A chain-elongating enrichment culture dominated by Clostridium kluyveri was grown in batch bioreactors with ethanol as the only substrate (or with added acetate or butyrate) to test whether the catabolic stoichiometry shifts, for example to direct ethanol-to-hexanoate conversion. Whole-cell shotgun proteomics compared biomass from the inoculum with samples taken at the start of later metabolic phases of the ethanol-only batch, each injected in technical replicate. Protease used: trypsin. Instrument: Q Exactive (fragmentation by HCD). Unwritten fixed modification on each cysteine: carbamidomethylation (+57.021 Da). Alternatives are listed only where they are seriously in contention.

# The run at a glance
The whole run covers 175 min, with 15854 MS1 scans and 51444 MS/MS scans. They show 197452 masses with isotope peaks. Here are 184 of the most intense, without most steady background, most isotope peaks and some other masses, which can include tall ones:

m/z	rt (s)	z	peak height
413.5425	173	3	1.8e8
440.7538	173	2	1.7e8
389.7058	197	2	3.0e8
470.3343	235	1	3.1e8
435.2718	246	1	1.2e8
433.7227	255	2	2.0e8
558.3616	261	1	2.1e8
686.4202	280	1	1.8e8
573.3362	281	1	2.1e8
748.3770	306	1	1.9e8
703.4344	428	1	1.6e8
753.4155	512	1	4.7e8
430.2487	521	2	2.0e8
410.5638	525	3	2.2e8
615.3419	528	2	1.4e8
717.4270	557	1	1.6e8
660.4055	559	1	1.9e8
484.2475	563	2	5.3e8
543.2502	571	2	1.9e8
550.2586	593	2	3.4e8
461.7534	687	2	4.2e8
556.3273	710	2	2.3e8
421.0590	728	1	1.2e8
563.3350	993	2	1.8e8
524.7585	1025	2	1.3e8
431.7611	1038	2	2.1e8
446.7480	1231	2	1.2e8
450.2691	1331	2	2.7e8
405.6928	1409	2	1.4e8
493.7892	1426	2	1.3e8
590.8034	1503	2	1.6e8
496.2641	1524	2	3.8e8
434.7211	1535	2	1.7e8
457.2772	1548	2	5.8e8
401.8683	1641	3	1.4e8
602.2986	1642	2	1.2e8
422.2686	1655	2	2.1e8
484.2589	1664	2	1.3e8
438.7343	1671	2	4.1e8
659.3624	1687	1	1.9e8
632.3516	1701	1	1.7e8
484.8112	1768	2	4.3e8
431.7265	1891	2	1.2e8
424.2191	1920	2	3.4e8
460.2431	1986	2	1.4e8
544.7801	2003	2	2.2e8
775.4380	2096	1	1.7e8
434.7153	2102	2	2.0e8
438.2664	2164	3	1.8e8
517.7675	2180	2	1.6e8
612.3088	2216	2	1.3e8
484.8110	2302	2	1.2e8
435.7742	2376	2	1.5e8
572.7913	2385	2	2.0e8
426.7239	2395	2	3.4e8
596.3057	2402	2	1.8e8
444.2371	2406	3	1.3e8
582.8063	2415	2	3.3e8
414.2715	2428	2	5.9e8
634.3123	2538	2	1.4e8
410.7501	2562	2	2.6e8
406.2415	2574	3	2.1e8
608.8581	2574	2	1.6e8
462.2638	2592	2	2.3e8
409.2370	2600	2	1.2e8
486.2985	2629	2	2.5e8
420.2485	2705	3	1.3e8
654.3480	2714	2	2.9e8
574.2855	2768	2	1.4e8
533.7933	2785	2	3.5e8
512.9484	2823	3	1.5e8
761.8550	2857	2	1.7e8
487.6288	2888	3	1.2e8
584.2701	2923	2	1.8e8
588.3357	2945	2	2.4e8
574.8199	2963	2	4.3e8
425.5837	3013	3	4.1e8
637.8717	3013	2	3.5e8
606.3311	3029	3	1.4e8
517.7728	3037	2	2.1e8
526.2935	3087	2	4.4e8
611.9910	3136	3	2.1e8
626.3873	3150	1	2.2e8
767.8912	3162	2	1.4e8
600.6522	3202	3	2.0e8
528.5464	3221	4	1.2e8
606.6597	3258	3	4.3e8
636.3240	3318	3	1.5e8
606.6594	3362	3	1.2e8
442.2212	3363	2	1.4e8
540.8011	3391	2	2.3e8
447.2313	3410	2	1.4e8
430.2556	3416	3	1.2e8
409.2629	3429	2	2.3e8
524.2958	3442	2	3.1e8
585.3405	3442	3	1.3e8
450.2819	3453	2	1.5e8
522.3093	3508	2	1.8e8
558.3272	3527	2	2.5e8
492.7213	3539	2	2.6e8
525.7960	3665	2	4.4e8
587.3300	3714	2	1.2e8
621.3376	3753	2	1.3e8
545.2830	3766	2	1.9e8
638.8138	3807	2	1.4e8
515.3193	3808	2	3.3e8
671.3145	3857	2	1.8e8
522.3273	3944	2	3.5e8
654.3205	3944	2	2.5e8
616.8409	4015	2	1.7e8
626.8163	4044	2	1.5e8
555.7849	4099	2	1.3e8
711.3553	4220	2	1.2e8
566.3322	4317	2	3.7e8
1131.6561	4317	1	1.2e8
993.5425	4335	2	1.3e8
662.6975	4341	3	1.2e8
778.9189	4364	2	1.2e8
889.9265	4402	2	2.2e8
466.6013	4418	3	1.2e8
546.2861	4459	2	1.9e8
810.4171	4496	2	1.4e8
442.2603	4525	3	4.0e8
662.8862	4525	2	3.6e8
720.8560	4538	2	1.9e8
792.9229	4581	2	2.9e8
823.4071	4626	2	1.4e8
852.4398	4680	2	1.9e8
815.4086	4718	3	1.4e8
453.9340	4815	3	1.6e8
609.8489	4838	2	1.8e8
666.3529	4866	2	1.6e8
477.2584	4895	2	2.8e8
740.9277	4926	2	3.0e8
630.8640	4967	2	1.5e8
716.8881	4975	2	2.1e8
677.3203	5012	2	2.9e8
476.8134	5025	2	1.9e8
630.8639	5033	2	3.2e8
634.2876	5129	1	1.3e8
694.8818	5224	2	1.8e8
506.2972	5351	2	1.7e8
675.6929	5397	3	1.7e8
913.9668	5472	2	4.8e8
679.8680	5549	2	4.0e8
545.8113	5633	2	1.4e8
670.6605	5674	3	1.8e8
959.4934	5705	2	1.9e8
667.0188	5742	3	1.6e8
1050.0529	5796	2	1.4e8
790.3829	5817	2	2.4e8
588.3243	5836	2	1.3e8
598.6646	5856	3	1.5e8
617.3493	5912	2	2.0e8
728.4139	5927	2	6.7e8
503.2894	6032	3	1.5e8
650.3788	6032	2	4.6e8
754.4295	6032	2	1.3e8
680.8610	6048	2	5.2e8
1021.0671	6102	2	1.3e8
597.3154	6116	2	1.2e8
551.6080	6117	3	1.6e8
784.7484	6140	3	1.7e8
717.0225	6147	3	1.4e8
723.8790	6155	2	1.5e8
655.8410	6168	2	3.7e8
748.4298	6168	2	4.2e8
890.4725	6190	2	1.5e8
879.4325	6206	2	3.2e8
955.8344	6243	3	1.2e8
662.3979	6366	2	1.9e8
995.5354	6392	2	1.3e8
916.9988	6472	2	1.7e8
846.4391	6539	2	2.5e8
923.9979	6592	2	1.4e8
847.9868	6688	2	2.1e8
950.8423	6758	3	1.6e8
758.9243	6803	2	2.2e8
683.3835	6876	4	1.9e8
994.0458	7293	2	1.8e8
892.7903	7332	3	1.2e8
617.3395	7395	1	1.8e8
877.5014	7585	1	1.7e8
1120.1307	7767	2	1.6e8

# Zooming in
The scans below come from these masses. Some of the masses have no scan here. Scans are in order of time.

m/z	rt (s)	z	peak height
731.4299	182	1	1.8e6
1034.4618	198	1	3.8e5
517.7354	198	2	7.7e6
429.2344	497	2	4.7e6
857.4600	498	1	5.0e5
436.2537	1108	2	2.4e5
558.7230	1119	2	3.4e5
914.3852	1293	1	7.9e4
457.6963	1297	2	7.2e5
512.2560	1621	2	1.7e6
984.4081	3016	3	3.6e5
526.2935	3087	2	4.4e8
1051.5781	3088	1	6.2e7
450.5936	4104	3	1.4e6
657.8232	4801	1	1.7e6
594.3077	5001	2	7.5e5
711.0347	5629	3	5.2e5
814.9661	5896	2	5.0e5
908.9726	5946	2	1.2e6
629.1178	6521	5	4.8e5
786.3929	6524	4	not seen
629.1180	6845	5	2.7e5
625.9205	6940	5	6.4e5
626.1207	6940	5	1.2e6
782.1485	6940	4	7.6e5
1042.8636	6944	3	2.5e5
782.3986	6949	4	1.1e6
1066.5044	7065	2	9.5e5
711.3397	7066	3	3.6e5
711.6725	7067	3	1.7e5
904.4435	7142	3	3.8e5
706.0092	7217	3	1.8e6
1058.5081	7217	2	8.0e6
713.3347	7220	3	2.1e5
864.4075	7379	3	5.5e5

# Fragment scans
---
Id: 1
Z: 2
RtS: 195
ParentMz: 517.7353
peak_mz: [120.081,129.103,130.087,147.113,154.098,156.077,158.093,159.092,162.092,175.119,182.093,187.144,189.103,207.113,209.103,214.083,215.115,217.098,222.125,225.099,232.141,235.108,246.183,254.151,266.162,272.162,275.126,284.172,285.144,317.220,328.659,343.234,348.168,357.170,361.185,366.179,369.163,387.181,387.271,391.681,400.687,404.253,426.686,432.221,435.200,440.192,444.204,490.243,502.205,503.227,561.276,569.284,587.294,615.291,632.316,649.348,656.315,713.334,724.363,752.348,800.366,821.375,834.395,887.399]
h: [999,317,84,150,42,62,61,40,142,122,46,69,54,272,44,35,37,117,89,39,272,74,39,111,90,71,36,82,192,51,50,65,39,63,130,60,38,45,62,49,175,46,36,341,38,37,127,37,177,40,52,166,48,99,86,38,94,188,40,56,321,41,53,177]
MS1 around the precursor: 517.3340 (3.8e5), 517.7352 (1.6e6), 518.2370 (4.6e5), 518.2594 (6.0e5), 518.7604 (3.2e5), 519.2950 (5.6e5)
Fragment matches: 120.081 imm(F); 432.221 y4+; 800.366 y8+; 207.113 a2+; 232.141 y2+; 285.144 y5++; 713.334 y7+; 887.399 y9+; 400.687 y8++; 569.284 y5+; 361.185 y3+; 444.204 y9++; 175.119 y1+; 217.098 b2-H2O+; 656.315 y6+; 235.108 b2+; 357.170 y7++; 158.093 y1-NH3+; 328.659 y6++; 391.681 y8-H2O++; 209.103 HA internal; 348.168 y7-H2O++; 225.099 SH internal; 435.200 y9-H2O++; 215.115 y2-NH3+
Leading candidate: FSSGSHAEGR - very strong, 99%

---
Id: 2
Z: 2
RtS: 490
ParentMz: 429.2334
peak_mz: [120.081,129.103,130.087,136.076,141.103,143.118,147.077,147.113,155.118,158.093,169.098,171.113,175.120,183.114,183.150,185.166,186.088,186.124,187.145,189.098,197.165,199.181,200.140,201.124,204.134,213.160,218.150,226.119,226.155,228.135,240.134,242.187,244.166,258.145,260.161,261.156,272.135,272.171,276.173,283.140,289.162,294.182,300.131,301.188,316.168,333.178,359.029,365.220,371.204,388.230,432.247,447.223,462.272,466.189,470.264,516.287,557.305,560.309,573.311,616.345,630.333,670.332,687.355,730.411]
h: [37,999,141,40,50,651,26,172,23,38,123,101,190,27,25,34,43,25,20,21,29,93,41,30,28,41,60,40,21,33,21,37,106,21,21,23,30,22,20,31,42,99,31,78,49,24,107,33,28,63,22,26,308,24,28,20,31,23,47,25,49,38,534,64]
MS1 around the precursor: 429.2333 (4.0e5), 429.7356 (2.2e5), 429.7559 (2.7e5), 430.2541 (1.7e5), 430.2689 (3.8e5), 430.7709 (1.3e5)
Fragment matches: 143.118 a2+; 687.355 y7+; 175.120 y1+; 171.113 b2+; 388.230 y3+; 630.333 y6+; 573.311 y5+; 289.162 y2+; 200.140 a3+; 158.093 y1-NH3+; 670.332 y7-NH3+; 228.135 b3+; 300.131 GGGQ internal; 272.135 y2-NH3+; 371.204 y3-NH3+; 516.287 y4+
Leading candidate: GIGGGQVNR - very strong, 99%

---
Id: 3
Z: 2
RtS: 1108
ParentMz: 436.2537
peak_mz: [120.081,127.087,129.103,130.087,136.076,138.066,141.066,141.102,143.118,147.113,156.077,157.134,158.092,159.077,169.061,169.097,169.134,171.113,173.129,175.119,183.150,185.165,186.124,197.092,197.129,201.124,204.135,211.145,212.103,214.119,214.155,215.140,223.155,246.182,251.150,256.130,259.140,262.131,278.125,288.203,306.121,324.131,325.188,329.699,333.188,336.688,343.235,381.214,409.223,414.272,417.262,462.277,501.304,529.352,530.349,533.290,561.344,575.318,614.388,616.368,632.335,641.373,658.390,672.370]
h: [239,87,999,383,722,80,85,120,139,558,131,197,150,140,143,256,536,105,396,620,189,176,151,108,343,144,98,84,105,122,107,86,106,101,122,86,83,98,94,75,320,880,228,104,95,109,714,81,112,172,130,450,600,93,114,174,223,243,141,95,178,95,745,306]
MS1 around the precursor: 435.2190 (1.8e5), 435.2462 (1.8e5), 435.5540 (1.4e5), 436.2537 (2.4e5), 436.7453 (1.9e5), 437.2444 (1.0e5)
Fragment matches: 658.390 y6+; 175.119 y1+; 186.124 a2+; 158.092 y1-NH3+; 214.119 b2+; 197.092 b2-NH3+; 329.699 y6++; 259.140 y2-NH3+
Leading candidate: VNPVSVTR - very weak, 30%

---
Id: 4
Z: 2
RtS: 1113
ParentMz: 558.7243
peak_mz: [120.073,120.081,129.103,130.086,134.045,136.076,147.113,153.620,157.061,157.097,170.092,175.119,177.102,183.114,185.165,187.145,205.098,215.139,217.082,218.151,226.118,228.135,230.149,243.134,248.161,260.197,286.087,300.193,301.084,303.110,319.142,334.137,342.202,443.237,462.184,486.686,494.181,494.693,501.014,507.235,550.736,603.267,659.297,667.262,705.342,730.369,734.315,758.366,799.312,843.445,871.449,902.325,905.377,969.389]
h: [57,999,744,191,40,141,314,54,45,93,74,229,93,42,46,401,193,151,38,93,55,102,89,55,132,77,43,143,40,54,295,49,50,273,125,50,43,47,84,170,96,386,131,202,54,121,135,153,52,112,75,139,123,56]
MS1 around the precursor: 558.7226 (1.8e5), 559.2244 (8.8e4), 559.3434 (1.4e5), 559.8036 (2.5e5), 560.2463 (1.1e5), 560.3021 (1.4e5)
Fragment matches: 120.081 imm(F); 603.267 y5-CH4SO+; 319.142 b3+; 443.237 y4-CH4SO+; 175.119 y1+; 667.262 y5+; 205.098 b2+; 507.235 y4+; 905.377 y8-CH4SO+; 177.102 a2+; 334.137 y5++
Leading candidate: FGNMCGQM[Oxidation]R - very strong, 99%

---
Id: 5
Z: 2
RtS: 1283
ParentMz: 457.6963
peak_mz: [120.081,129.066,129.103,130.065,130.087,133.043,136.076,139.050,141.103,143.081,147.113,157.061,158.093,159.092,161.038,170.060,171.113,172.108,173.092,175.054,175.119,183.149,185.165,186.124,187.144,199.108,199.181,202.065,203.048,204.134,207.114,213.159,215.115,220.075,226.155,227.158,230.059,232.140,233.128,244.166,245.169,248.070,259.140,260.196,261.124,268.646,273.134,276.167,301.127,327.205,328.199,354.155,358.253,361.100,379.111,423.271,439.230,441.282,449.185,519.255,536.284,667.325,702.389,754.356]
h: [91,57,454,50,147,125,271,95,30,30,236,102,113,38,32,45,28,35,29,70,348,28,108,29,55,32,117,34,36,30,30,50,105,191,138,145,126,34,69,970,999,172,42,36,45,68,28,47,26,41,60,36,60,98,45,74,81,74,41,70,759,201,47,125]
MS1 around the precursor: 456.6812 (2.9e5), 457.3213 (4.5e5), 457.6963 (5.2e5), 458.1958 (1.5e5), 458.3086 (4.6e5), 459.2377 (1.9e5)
Fragment matches: 536.284 y4+; 175.119 y1+; 136.076 imm(Y); 667.325 y5+; 220.075 a2+; 248.070 b2+; 230.059 b2-H2O+; 754.356 y6+; 133.043 a1+; 158.093 y1-NH3+; 361.100 b3-H2O+; 439.230 y3+; 519.255 y4-NH3+; 268.646 y4++; 276.167 y2+; 379.111 b3+; 259.140 y2-NH3+; 449.185 p-NH3++
Leading candidate: CSMPYTR - very strong, 99%

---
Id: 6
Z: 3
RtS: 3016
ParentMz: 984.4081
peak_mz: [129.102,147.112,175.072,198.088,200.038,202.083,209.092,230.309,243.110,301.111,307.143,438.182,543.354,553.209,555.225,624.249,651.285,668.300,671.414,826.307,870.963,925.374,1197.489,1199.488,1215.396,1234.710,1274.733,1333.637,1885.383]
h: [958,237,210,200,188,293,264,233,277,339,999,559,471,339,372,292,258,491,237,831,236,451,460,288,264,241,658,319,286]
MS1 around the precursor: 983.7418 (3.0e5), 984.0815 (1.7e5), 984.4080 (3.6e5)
Fragment matches: 307.143 y2+; 129.102 y1-H2O+; 826.307 y7+; 438.182 y3+; 668.300 b6-NH3+; 1197.489 y11+; 925.374 y8+; 553.209 y4+; 202.083 NS internal; 624.249 y5+; 243.110 b2+; 147.112 y1+; 175.072 SS internal
Leading candidate: QNTNNINSNMNSSSSSAGSQVSDADMCK selected as M+3 - moderate, 70%; alternatively QNTNNINSN[Deamidated]MNSSSSSAGSQVSDADMCK selected as M+2 - very weak, 5%; alternatively QNTNNINSNMN[Deamidated]SSSSSAGSQVSDADMCK selected as M+2 - very weak, 5%
The extra dalton could be deamidation or an isotope peak.

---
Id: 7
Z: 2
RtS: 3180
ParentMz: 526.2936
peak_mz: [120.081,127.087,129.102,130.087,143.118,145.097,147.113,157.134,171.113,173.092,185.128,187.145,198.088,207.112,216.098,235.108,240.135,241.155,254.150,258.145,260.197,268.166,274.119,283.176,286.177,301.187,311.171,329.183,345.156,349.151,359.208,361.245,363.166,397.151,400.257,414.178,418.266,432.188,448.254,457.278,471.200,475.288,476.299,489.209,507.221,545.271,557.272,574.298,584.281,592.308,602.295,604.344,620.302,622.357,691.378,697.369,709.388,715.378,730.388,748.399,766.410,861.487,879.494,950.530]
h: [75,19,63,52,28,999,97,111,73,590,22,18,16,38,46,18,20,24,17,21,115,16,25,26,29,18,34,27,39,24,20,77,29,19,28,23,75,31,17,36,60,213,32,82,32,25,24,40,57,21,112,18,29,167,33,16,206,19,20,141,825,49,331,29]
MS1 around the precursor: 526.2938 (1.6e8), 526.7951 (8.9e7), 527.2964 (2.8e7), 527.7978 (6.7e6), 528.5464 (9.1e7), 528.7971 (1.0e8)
Fragment matches: 145.097 a2+; 766.410 y8+; 173.092 b2+; 879.494 y9+; 475.288 y5+; 709.388 y7+; 622.357 y6+; 748.399 y8-H2O+; 260.197 y2+; 157.134 AI-CO internal; 147.113 y1+; 361.245 y3+; 120.081 imm(F); 418.266 y4+; 171.113 IG internal; 129.102 y1-H2O+; 130.087 y1-NH3+; 861.487 y9-H2O+; 216.098 GGT internal; 207.112 SF-CO internal; 457.278 y5-H2O+; 691.378 y7-H2O+; 286.177 b3+; 363.166 FGGT internal; 950.530 y10+; 400.257 y4-H2O+; 143.118 IG-CO internal; 329.183 AIGS internal; 349.151 GSFG internal; 185.128 AI internal; 258.145 IGS internal; 240.135 IGS-H2O internal; 235.108 SF internal; 604.344 y6-H2O+; 268.166 b3-H2O+; 198.088 GGT-H2O internal
Leading candidate: TAIGSFGGTLK - very strong, 99%

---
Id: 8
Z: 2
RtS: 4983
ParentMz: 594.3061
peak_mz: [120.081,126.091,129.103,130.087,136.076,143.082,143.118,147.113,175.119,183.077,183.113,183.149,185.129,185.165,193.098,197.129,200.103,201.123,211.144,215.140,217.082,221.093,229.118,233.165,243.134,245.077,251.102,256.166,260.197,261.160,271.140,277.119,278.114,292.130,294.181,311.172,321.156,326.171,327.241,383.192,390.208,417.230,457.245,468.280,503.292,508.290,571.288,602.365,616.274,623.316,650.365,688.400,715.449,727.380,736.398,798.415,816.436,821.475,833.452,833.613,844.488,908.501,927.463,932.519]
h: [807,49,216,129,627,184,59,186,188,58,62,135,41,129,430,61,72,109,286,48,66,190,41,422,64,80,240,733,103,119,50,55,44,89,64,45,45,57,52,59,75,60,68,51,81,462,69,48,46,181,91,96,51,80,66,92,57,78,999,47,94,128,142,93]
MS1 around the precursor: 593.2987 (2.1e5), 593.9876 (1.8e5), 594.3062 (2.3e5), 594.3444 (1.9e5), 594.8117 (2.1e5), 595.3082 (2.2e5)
Fragment matches: 120.081 imm(F); 136.076 imm(Y); 233.165 a2+; 129.103 y1-H2O+; 147.113 y1+; 927.463 y8+; 130.087 y1-NH3+; 261.160 b2+; 798.415 y7+; 727.380 y6+; 571.288 y4+; 457.245 y3+; 294.181 y2+; 271.140 GVN internal
Leading candidate: LFEAGVNYFK - strong, 90%

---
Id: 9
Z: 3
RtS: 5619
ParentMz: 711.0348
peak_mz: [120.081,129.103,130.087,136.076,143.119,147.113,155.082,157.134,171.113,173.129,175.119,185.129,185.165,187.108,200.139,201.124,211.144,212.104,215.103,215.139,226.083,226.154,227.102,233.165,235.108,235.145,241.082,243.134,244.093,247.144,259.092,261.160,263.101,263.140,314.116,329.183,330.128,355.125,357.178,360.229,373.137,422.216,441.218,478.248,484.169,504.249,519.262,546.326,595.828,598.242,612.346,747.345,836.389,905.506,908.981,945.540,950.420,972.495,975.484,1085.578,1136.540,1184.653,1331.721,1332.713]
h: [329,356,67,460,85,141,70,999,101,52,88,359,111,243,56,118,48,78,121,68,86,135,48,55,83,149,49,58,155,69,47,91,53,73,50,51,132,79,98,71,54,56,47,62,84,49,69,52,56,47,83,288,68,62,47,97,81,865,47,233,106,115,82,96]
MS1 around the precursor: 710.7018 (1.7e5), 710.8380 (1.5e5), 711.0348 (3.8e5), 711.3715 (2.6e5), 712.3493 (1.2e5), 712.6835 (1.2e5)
Fragment matches: 157.134 a2+; 972.495 y8+; 185.129 b2+; 120.081 imm(F); 747.345 y6+; 1085.578 y9+; 244.093 EN internal; 226.154 PK internal; 1184.653 y10+; 357.178 NEL internal; 1332.713 y11+ M+1; 261.160 LF internal; 175.119 y1+; 226.083 EN-H2O internal; 1331.721 y11+; 355.125 EEN-H2O internal; 360.229 LFV internal; 247.144 FV internal; 519.262 y4+; 215.139 IE-CO internal; 243.134 IE internal; 233.165 LF-CO internal; 373.137 EEN internal; 504.249 NELF internal; 241.082 EE-H2O internal; 211.144 IP internal; 259.092 EE internal; 908.981 y15++
Leading candidate: AIEENELFVIPKPMSQER selected as M+1 - very strong, 98%

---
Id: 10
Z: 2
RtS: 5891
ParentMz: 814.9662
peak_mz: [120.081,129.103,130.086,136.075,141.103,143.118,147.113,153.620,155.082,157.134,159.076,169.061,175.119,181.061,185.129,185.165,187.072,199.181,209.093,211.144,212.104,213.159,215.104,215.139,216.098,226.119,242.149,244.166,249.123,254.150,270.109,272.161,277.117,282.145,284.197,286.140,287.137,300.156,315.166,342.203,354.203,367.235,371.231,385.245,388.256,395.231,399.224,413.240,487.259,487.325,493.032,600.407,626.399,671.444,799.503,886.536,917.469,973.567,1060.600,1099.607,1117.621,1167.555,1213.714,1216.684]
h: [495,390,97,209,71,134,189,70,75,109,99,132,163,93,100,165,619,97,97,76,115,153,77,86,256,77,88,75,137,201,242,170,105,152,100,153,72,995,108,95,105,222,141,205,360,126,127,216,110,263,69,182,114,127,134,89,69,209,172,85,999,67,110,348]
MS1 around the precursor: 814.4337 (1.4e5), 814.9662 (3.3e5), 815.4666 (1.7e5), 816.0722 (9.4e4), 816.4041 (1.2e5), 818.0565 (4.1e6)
Fragment matches: 1117.621 y13+; 300.156 b3+; 187.072 b2+; 129.103 y1-H2O+; 388.256 y4+; 1216.684 y14+; 487.325 y5+; 216.098 SGA internal; 413.240 b4+; 973.567 y11+; 385.245 a4+; 147.113 y1+; 600.407 y6+; 1060.600 y12+; 272.161 a3+; 185.165 IV-CO internal; 213.159 IV internal; 282.145 b3-H2O+; 371.231 y4-NH3+; 799.503 y9+; 169.061 b2-H2O+; 671.444 y7+; 395.231 b4-H2O+; 157.134 AL-CO internal; 185.129 AL internal; 284.197 GLI internal; 159.076 a2+; 130.086 y1-NH3+; 886.536 y10+; 242.149 GAL internal; 1099.607 y13-H2O+; 287.137 SGAA internal
Leading candidate: EGLIVGSSSGAALVGALK - very strong, 99%

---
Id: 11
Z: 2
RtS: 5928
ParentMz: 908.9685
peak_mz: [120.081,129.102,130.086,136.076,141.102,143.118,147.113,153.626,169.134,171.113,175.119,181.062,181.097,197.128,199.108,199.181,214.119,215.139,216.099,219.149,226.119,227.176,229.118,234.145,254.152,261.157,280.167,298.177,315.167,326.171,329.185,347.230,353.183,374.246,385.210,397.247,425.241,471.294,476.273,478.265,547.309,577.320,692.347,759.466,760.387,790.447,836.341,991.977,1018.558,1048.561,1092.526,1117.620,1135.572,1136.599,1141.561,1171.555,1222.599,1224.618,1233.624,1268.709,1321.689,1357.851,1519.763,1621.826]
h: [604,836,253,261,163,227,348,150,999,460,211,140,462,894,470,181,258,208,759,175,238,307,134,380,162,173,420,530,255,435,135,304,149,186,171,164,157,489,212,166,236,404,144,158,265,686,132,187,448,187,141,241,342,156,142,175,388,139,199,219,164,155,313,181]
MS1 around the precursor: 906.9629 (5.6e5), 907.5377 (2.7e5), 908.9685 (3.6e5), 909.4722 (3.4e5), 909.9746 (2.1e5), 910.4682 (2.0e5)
Fragment matches: 169.134 a2+; 197.128 b2+; 129.102 y1-H2O+; 298.177 b3+; 280.167 b3-H2O+; 1222.599 y11+; 234.145 y2+; 147.113 y1+; 1135.572 y10+; 1519.763 y14+; 347.230 y3+; 760.387 y14++; 130.086 y1-NH3+; 547.309 y5+; 476.273 y4+; 1171.555 b11+; 385.210 PTVS internal; 478.265 b5-H2O+; 759.466 y7+
Leading candidate: VPTPTVSCTDLVAELSK - very strong, 99%

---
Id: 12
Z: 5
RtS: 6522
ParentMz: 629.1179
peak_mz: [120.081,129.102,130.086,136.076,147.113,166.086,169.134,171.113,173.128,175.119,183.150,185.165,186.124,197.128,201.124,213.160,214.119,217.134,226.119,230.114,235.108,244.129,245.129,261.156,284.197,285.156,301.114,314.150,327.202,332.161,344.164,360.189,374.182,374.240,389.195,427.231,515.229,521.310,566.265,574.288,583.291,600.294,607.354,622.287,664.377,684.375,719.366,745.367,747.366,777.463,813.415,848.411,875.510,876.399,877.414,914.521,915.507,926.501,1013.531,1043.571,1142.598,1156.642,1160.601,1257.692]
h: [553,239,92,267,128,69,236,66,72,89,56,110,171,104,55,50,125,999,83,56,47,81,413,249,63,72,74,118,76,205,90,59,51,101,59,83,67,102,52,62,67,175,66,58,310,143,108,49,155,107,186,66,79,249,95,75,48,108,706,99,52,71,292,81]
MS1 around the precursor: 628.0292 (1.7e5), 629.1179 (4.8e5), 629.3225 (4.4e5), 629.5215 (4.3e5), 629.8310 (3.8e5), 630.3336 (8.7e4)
Fragment matches: 120.081 imm(F); 664.377 y6+; 876.399 b7+; 600.294 b5+; 747.366 b6+; 719.366 a6+; 777.463 y7+; 1043.571 y9+; 344.164 PVM[Oxidation] internal; 175.119 y1+; 1257.692 y11+; 914.521 y8+; 1156.642 y10+; 607.354 y5+; 848.411 a7+; 389.195 b3+; 230.114 GAT internal; 374.182 b6++
Leading candidate: MTRPNFEPVM[Oxidation]NTAELHTIEHLGATFLR - strong, 90%

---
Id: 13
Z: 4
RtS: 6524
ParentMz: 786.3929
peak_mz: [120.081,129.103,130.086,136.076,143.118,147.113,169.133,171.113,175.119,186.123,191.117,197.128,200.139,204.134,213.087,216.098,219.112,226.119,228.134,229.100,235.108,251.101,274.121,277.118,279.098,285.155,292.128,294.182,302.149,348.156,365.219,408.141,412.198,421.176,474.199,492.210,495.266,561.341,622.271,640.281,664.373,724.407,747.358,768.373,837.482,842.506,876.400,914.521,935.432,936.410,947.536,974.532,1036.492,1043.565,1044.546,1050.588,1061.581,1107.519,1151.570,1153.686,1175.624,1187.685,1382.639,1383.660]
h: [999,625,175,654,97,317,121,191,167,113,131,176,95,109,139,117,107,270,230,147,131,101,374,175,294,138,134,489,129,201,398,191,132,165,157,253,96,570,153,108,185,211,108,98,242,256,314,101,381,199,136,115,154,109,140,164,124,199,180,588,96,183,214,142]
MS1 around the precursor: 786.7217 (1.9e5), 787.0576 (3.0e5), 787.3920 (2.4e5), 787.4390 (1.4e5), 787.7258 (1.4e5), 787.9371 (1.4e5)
Fragment matches: 120.081 imm(F); 876.400 b7+; 664.373 y6+; 175.119 y1+; 1043.565 y9+; 747.358 b6+; 914.521 y8+
Leading candidate: MTRPNFEPVM[Oxidation]N[Deamidated]TAELHTIEHLGATFLR - very weak, 30%; alternatively MTRPNFEPVM[Oxidation]NTAELHTIEHLGATFLR selected as M+1 - very weak, 25%
The extra dalton could be deamidation or an isotope peak.

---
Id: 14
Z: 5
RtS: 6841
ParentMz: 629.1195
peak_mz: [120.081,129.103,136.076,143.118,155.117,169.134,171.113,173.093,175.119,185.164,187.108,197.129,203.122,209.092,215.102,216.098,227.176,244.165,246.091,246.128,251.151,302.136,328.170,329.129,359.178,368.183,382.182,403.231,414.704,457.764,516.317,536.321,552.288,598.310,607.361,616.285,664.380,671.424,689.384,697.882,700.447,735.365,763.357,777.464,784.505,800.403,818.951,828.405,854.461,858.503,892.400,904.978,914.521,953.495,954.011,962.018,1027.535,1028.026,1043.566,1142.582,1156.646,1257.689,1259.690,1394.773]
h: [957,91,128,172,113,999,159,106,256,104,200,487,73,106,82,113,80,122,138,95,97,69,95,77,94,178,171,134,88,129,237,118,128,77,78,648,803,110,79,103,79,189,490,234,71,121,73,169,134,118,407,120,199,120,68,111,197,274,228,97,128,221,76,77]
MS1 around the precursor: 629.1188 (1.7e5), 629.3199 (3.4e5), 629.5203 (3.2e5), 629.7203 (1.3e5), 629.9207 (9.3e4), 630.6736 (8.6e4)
The same precursor as scan 12, but 5 min later. A modification may sit on another residue here, which would move the fragments between the two sites. Recurring here: scan 12's y1+, y5+, y6+, y7+, y8+, y9+, y10+ and y11+.
Fragment matches: 169.134 PV-CO internal; 120.081 imm(F); 664.380 y6+; 616.285 b5+; 763.357 b6+; 197.129 PV internal; 892.400 b7+; 175.119 y1+; 777.464 y7+; 1043.566 y9+; 1257.689 y11+; 914.521 y8+; 1027.535 y18++; 735.365 a6+; 143.118 LG-CO internal; 382.182 b6++; 828.405 b7-CH4SO+; 171.113 LG internal; 246.091 MN internal; 854.461 y15++; 457.764 y8++; 552.288 b5-CH4SO+; 1156.646 y10+; 904.978 y16++; 953.495 y17-NH3++; 536.321 y4+; 216.098 NT internal; 962.018 y17++; 173.093 TA internal; 697.882 y12++; 251.151 LH internal; 328.170 PVM internal; 607.361 y5+; 1394.773 y12+; 818.951 y14++; 302.136 TAE internal
Leading candidate: M[Oxidation]TRPNFEPVMNTAELHTIEHLGATFLR - very strong, 99%

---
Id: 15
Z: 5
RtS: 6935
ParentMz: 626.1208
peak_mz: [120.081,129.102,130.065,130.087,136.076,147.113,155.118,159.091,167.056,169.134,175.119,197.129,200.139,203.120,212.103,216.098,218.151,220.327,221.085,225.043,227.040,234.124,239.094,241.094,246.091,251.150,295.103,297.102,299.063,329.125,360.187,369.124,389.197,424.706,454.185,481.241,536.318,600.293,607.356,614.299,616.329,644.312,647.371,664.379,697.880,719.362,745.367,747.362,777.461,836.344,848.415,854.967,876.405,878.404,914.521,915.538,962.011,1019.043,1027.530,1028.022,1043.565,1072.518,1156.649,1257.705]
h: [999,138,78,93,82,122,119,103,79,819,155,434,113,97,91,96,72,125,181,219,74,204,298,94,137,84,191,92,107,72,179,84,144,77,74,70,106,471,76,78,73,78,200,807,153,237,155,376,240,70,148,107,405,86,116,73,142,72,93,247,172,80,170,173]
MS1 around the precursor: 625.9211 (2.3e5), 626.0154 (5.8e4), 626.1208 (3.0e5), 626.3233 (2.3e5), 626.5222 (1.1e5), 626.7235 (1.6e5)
Fragment matches: 120.081 imm(F); 169.134 PV-CO internal; 664.379 y6+; 600.293 b5+; 197.129 PV internal; 876.405 b7+; 747.362 b6+; 1028.022 y18++ M+1; 777.461 y7+; 719.362 a6+; 1257.705 y11+; 1043.565 y9+; 1156.649 y10+; 175.119 y1+; 697.880 y12++; 848.415 a7+; 389.197 b3+; 962.011 y17++; 246.091 MN internal; 914.521 y8+; 536.318 y4+; 216.098 NT internal; 1027.530 y18++; 212.103 PN internal; 251.150 LH internal; 1072.518 b9+; 614.299 PVMNTA internal; 607.356 y5+; 481.241 ELHT internal
Leading candidate: MTRPNFEPVMNTAELHTIEHLGATFLR selected as M+1 - very strong, 98%

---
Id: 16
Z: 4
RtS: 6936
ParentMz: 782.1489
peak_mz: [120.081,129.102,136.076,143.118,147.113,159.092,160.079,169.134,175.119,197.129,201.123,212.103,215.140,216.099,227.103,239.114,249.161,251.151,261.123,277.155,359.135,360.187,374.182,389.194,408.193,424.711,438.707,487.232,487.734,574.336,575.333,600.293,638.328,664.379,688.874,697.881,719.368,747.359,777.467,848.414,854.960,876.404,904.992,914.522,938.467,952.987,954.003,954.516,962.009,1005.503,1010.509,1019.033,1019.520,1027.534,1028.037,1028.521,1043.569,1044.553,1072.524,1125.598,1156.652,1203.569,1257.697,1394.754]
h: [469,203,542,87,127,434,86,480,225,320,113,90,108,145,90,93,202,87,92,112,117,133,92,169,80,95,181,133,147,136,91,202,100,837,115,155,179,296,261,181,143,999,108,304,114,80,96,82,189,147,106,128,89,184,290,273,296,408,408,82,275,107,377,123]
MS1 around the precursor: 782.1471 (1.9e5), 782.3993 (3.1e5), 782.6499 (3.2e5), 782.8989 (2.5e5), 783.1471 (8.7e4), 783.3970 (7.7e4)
Compared with scan 12, this peptide measures about 15.99 Da lighter. The peaks in common include scan 12's b7+, y1+, y6+, y7+, y8+, y9+, y10+ and y11+.
Fragment matches: 876.404 b7+; 664.379 y6+; 169.134 PV-CO internal; 120.081 imm(F); 1072.524 b9+; 1257.697 y11+; 197.129 PV internal; 914.522 y8+; 747.359 b6+; 1043.569 y9+; 1028.037 y18++ M+1; 1156.652 y10+; 777.467 y7+; 175.119 y1+; 600.293 b5+; 962.009 y17++; 1027.534 y18++; 848.414 a7+; 438.707 b7++; 719.368 a6+; 389.194 b3+; 697.881 y12++; 487.734 b8++ M+1; 216.099 NT internal; 487.232 b8++; 1394.754 y12+; 688.874 y12-H2O++; 215.140 TI internal; 904.992 y16++; 1203.569 b10+; 239.114 HT internal; 374.182 b6++; 227.103 EP internal; 212.103 PN internal; 251.151 LH internal; 1125.598 y20++
Leading candidate: MTRPNFEPVMNTAELHTIEHLGATFLR - very strong, 99%

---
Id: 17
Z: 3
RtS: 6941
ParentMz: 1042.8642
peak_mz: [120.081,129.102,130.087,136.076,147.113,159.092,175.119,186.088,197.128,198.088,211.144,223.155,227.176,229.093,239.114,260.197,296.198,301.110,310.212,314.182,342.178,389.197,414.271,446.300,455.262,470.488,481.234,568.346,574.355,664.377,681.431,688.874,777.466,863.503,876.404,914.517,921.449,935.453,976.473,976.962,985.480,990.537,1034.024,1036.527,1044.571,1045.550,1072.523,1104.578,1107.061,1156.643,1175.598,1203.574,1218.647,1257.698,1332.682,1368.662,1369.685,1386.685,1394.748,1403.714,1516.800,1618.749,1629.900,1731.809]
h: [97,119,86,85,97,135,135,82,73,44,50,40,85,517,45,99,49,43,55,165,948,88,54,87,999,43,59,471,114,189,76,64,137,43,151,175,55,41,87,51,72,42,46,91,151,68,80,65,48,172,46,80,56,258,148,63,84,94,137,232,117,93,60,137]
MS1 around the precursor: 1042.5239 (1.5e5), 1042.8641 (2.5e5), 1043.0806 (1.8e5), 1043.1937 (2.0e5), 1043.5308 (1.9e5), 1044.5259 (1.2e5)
Fragment matches: 1257.698 y11+; 664.377 y6+; 914.517 y8+; 1156.643 y10+; 876.404 b7+; 1394.748 y12+; 1731.809 b15+; 777.466 y7+; 175.119 y1+; 120.081 imm(F); 1618.749 b14+; 1036.527 p-H2O+++; 389.197 b3+; 976.473 b17-H2O++; 1072.523 b9+; 1203.574 b10+; 985.480 b17++; 688.874 y12-H2O++; 976.962 b17-NH3++
Leading candidate: MTRPNFEPVMNTAELHTIEHLGATFLR selected as M+1 - strong, 90%

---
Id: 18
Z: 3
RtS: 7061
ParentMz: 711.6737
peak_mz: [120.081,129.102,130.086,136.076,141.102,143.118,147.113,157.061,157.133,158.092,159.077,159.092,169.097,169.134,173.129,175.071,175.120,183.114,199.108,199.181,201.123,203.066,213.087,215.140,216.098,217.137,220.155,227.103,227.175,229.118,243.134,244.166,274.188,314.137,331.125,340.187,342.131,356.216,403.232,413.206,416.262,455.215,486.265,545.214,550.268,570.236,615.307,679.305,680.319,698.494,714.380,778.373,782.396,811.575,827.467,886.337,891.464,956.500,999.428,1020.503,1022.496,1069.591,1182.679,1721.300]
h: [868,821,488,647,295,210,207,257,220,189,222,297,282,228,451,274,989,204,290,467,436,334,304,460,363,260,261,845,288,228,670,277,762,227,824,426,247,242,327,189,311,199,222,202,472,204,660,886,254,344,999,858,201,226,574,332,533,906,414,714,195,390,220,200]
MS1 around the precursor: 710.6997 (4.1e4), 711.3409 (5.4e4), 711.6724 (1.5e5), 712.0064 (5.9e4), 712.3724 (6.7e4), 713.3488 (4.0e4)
Fragment matches: 714.380 y6-CH4SO+; 175.120 y1+; 956.500 y8-CH4SO+; 679.305 y5+; 778.373 y6+; 331.125 b3+; 274.188 y2+; 1020.503 y8+; 615.307 y5-CH4SO+; 827.467 y7-CH4SO+; 891.464 y7+; 550.268 y4+; 340.187 PEL internal; 999.428 b9+; 1069.591 y9-CH4SO+; 203.066 b2+; 886.337 b8+; 403.232 y3+; 175.071 a2+; 342.131 DPE internal; 356.216 ELI internal; 486.265 y4-CH4SO+; 1182.679 y10-CH4SO+; 545.214 b5+; 455.215 DPEL internal; 158.092 y1-NH3+
Leading candidate: SDQVDDPELIELVEM[Oxidation]EVR selected as M+1 - very strong, 99%

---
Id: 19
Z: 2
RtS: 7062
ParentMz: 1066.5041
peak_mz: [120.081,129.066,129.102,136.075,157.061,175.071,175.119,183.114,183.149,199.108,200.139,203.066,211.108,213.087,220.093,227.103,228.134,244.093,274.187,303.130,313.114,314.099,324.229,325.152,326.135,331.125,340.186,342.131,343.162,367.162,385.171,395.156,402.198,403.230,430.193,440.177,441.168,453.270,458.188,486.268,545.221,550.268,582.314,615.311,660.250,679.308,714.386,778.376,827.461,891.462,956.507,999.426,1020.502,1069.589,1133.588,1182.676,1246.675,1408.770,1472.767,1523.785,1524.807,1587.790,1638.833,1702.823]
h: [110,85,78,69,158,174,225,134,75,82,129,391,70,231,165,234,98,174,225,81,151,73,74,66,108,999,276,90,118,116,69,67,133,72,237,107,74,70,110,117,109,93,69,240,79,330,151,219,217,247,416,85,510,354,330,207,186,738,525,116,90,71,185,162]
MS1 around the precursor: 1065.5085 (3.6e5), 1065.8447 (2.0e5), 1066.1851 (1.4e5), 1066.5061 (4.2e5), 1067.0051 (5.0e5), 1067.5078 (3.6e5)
Fragment matches: 331.125 b3+; 1408.770 y12-CH4SO+; 1472.767 y12+; 1020.502 y8+; 956.507 y8-CH4SO+; 203.066 b2+; 1069.589 y9-CH4SO+; 679.308 y5+; 1133.588 y9+; 340.186 PEL internal; 891.462 y7+; 615.311 y5-CH4SO+; 430.193 b4+; 227.103 PE internal; 213.087 DP internal; 175.119 y1+; 274.187 y2+; 778.376 y6+; 827.461 y7-CH4SO+; 1182.676 y10-CH4SO+; 1246.675 y10+; 1638.833 y14-CH4SO+; 175.071 a2+; 244.093 DQ internal; 1702.823 y14+; 313.114 b3-H2O+; 402.198 a4+; 200.139 QV-CO internal; 343.162 DQV internal; 486.268 y4-CH4SO+; 458.188 DQVD internal; 545.221 b5+; 228.134 QV internal; 550.268 y4+; 342.131 DPE internal; 999.426 b9+; 199.108 PE-CO internal; 303.130 a3+; 660.250 b6+; 314.099 b3-NH3+; 403.230 y3+; 1587.790 y13+; 453.270 PELI internal; 582.314 PELIE internal
Leading candidate: SDQVDDPELIELVEM[Oxidation]EVR - very strong, 99%

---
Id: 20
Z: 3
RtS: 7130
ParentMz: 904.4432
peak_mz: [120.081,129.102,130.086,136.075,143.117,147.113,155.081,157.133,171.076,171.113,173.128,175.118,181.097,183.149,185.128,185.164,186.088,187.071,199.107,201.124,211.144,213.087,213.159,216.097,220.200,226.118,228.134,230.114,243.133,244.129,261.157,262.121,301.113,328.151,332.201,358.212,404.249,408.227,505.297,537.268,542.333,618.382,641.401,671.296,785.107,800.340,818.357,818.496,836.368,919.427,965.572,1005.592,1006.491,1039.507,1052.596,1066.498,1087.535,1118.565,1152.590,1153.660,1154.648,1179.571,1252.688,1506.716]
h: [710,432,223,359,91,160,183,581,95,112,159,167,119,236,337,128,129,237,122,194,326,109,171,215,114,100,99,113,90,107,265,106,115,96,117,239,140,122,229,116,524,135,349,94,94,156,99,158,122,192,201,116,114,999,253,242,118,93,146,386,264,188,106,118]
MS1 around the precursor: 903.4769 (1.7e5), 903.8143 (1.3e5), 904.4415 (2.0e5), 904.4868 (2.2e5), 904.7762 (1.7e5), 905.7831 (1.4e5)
Fragment matches: 1039.507 y8+; 120.081 imm(F); 157.133 a2+; 129.102 y1-H2O+; 136.075 imm(Y); 185.128 b2+; 261.157 y2+; 130.086 y1-NH3+; 147.113 y1+; 1152.590 y9+; 408.227 y3+; 1087.535 b19++; 537.268 y4+; 301.113 DAN internal; 1006.491 y16++; 244.129 y2-NH3+
Leading candidate: ALQSGEIDANFFQHIPYLEEFNK selected as M+1 - strong, 90%

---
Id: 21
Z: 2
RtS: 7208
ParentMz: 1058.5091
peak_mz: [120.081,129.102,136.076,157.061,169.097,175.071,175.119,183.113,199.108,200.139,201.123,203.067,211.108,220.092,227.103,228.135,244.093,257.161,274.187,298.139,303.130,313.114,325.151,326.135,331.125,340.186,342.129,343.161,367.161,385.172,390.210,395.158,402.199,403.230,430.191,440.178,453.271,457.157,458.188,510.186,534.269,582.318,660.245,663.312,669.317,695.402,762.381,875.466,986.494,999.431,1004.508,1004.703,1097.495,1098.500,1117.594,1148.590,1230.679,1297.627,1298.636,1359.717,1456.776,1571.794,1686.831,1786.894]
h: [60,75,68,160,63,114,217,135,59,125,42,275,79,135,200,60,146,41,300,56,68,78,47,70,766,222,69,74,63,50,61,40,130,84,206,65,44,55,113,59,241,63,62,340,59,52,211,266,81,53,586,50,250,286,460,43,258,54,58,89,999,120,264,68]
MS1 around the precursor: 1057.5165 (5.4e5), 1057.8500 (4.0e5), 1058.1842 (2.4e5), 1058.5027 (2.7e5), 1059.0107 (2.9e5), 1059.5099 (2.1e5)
Against scan 19, this peptide measures about 15.99 Da lighter. Shared peaks include that scan's b2+, b3+, b4+, b6+, b9+, y1+, y2+ and y3+. Moved by the same mass: that scan's y4+ to 534.269, y5+ to 663.312, y6+ to 762.381, y7+ to 875.466, y8+ to 1004.508.
Fragment matches: 1456.776 y12+; 331.125 b3+; 1004.508 y8+; 1117.594 y9+; 663.312 y5+; 274.187 y2+; 203.067 b2+; 875.466 y7+; 1686.831 y14+; 1230.679 y10+; 534.269 y4+; 340.186 PEL internal; 175.119 y1+; 762.381 y6+; 430.191 b4+; 227.103 PE internal; 244.093 DQ internal; 402.199 a4+; 200.139 QV-CO internal; 1571.794 y13+; 175.071 a2+; 458.188 DQVD internal; 1359.717 y11+; 403.230 y3+; 986.494 y8-H2O+; 313.114 b3-H2O+; 343.161 DQV internal; 342.129 DPE internal; 303.130 a3+; 582.318 PELIE internal; 660.245 b6+; 228.135 QV internal; 199.108 PE-CO internal; 457.157 DDPE internal; 999.431 b9+; 695.402 PELIEL internal; 453.271 PELI internal; 257.161 y2-NH3+
Leading candidate: SDQVDDPELIELVEMEVR - very strong, 99%

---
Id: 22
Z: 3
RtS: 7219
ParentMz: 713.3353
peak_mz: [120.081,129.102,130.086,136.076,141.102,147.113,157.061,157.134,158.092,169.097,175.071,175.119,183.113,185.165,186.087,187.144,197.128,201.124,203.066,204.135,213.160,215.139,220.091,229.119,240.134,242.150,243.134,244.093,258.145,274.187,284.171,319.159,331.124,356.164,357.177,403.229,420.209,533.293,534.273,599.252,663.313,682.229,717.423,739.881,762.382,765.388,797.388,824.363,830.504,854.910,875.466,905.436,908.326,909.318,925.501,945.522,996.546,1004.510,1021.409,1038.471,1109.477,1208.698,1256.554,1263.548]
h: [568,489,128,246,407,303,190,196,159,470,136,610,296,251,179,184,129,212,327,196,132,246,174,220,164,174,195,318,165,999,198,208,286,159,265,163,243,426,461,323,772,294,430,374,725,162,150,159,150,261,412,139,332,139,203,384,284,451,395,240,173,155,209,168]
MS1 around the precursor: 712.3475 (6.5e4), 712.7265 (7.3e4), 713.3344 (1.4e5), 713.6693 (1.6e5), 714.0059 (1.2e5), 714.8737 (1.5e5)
Relative to scan 21, this peptide measures about 21.98 Da heavier. The peaks in common include scan 21's y1+, y2+, y3+, y4+, y5+, y6+, y7+ and y8+. Moved by the same mass: scan 21's b9+ to 1021.409.
Fragment matches: 274.187 y2+; 663.313 y5+; 762.382 y6+; 175.119 y1+; 534.273 y4+; 1004.510 y8+; 875.466 y7+; 1021.409 b9+; 739.881 y12++; 908.326 b8+; 203.066 b2+; 331.124 b3+; 854.910 y14++; 1263.548 b11+; 403.229 y3+; 158.092 y1-NH3+; 797.388 y13++; 175.071 a2+
Leading candidate: SDQVDDPELIELVEMEVR, carrying a sodium ion in place of a proton (+21.982 Da) at an undetermined site - strong, 90%

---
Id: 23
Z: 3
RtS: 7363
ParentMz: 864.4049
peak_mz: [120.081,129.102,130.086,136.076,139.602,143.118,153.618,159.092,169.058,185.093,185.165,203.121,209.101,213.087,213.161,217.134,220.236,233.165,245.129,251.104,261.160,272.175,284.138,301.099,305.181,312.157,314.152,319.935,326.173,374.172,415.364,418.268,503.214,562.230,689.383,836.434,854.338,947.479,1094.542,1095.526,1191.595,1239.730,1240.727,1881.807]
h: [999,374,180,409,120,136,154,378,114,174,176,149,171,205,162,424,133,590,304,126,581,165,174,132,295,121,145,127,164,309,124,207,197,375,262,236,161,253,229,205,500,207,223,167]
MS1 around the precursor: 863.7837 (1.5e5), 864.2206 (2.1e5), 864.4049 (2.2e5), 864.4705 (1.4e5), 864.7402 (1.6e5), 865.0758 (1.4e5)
Fragment matches: 120.081 imm(F); 1191.595 y11+; 136.076 imm(Y); 159.092 imm(W); 562.230 PWYD internal; 129.102 y1-H2O+; 374.172 PFE internal; 305.181 y3+; 689.383 y7+; 947.479 y9+; 1094.542 y10+; 418.268 y4+; 503.214 PFEE internal; 130.086 y1-NH3+; 854.338 PWYDYE internal; 203.121 a2+; 314.152 b3-H2O+
Leading candidate: MVTTPWYDYEIPFEEAAEIGTK selected as M+1 - strong, 90%

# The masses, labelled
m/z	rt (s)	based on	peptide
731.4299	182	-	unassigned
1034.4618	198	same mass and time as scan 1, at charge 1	FSSGSHAEGR
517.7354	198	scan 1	FSSGSHAEGR
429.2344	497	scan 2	GIGGGQVNR
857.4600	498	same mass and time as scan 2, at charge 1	GIGGGQVNR
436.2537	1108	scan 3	VNPVSVTR (only a guess)
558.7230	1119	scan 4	FGNMCGQM[Oxidation]R
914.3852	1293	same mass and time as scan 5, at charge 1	CSMPYTR
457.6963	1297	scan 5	CSMPYTR
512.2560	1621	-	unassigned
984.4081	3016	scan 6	QNTNNINSNMNSSSSSAGSQVSDADMCK selected as M+3 (uncertain)
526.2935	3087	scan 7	TAIGSFGGTLK
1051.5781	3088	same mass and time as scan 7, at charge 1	TAIGSFGGTLK
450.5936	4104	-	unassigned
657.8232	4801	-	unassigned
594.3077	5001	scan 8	LFEAGVNYFK
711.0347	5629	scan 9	AIEENELFVIPKPMSQER selected as M+1
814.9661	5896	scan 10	EGLIVGSSSGAALVGALK
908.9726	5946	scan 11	VPTPTVSCTDLVAELSK
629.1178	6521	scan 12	MTRPNFEPVM[Oxidation]NTAELHTIEHLGATFLR
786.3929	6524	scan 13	MTRPNFEPVM[Oxidation]N[Deamidated]TAELHTIEHLGATFLR (only a guess)
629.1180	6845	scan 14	M[Oxidation]TRPNFEPVMNTAELHTIEHLGATFLR
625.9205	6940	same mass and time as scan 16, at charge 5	MTRPNFEPVMNTAELHTIEHLGATFLR
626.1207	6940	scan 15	MTRPNFEPVMNTAELHTIEHLGATFLR selected as M+1
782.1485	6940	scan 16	MTRPNFEPVMNTAELHTIEHLGATFLR
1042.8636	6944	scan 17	MTRPNFEPVMNTAELHTIEHLGATFLR selected as M+1
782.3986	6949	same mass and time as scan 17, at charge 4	MTRPNFEPVMNTAELHTIEHLGATFLR selected as M+1
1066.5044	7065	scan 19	SDQVDDPELIELVEM[Oxidation]EVR
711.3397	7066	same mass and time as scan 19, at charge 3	SDQVDDPELIELVEM[Oxidation]EVR
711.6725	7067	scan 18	SDQVDDPELIELVEM[Oxidation]EVR selected as M+1
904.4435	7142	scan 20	ALQSGEIDANFFQHIPYLEEFNK selected as M+1
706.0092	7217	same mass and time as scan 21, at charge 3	SDQVDDPELIELVEMEVR
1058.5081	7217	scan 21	SDQVDDPELIELVEMEVR
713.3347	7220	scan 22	SDQVDDPELIELVEMEVR, carrying a sodium ion in place of a proton (+21.982 Da) at an undetermined site
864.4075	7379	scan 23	MVTTPWYDYEIPFEEAAEIGTK selected as M+1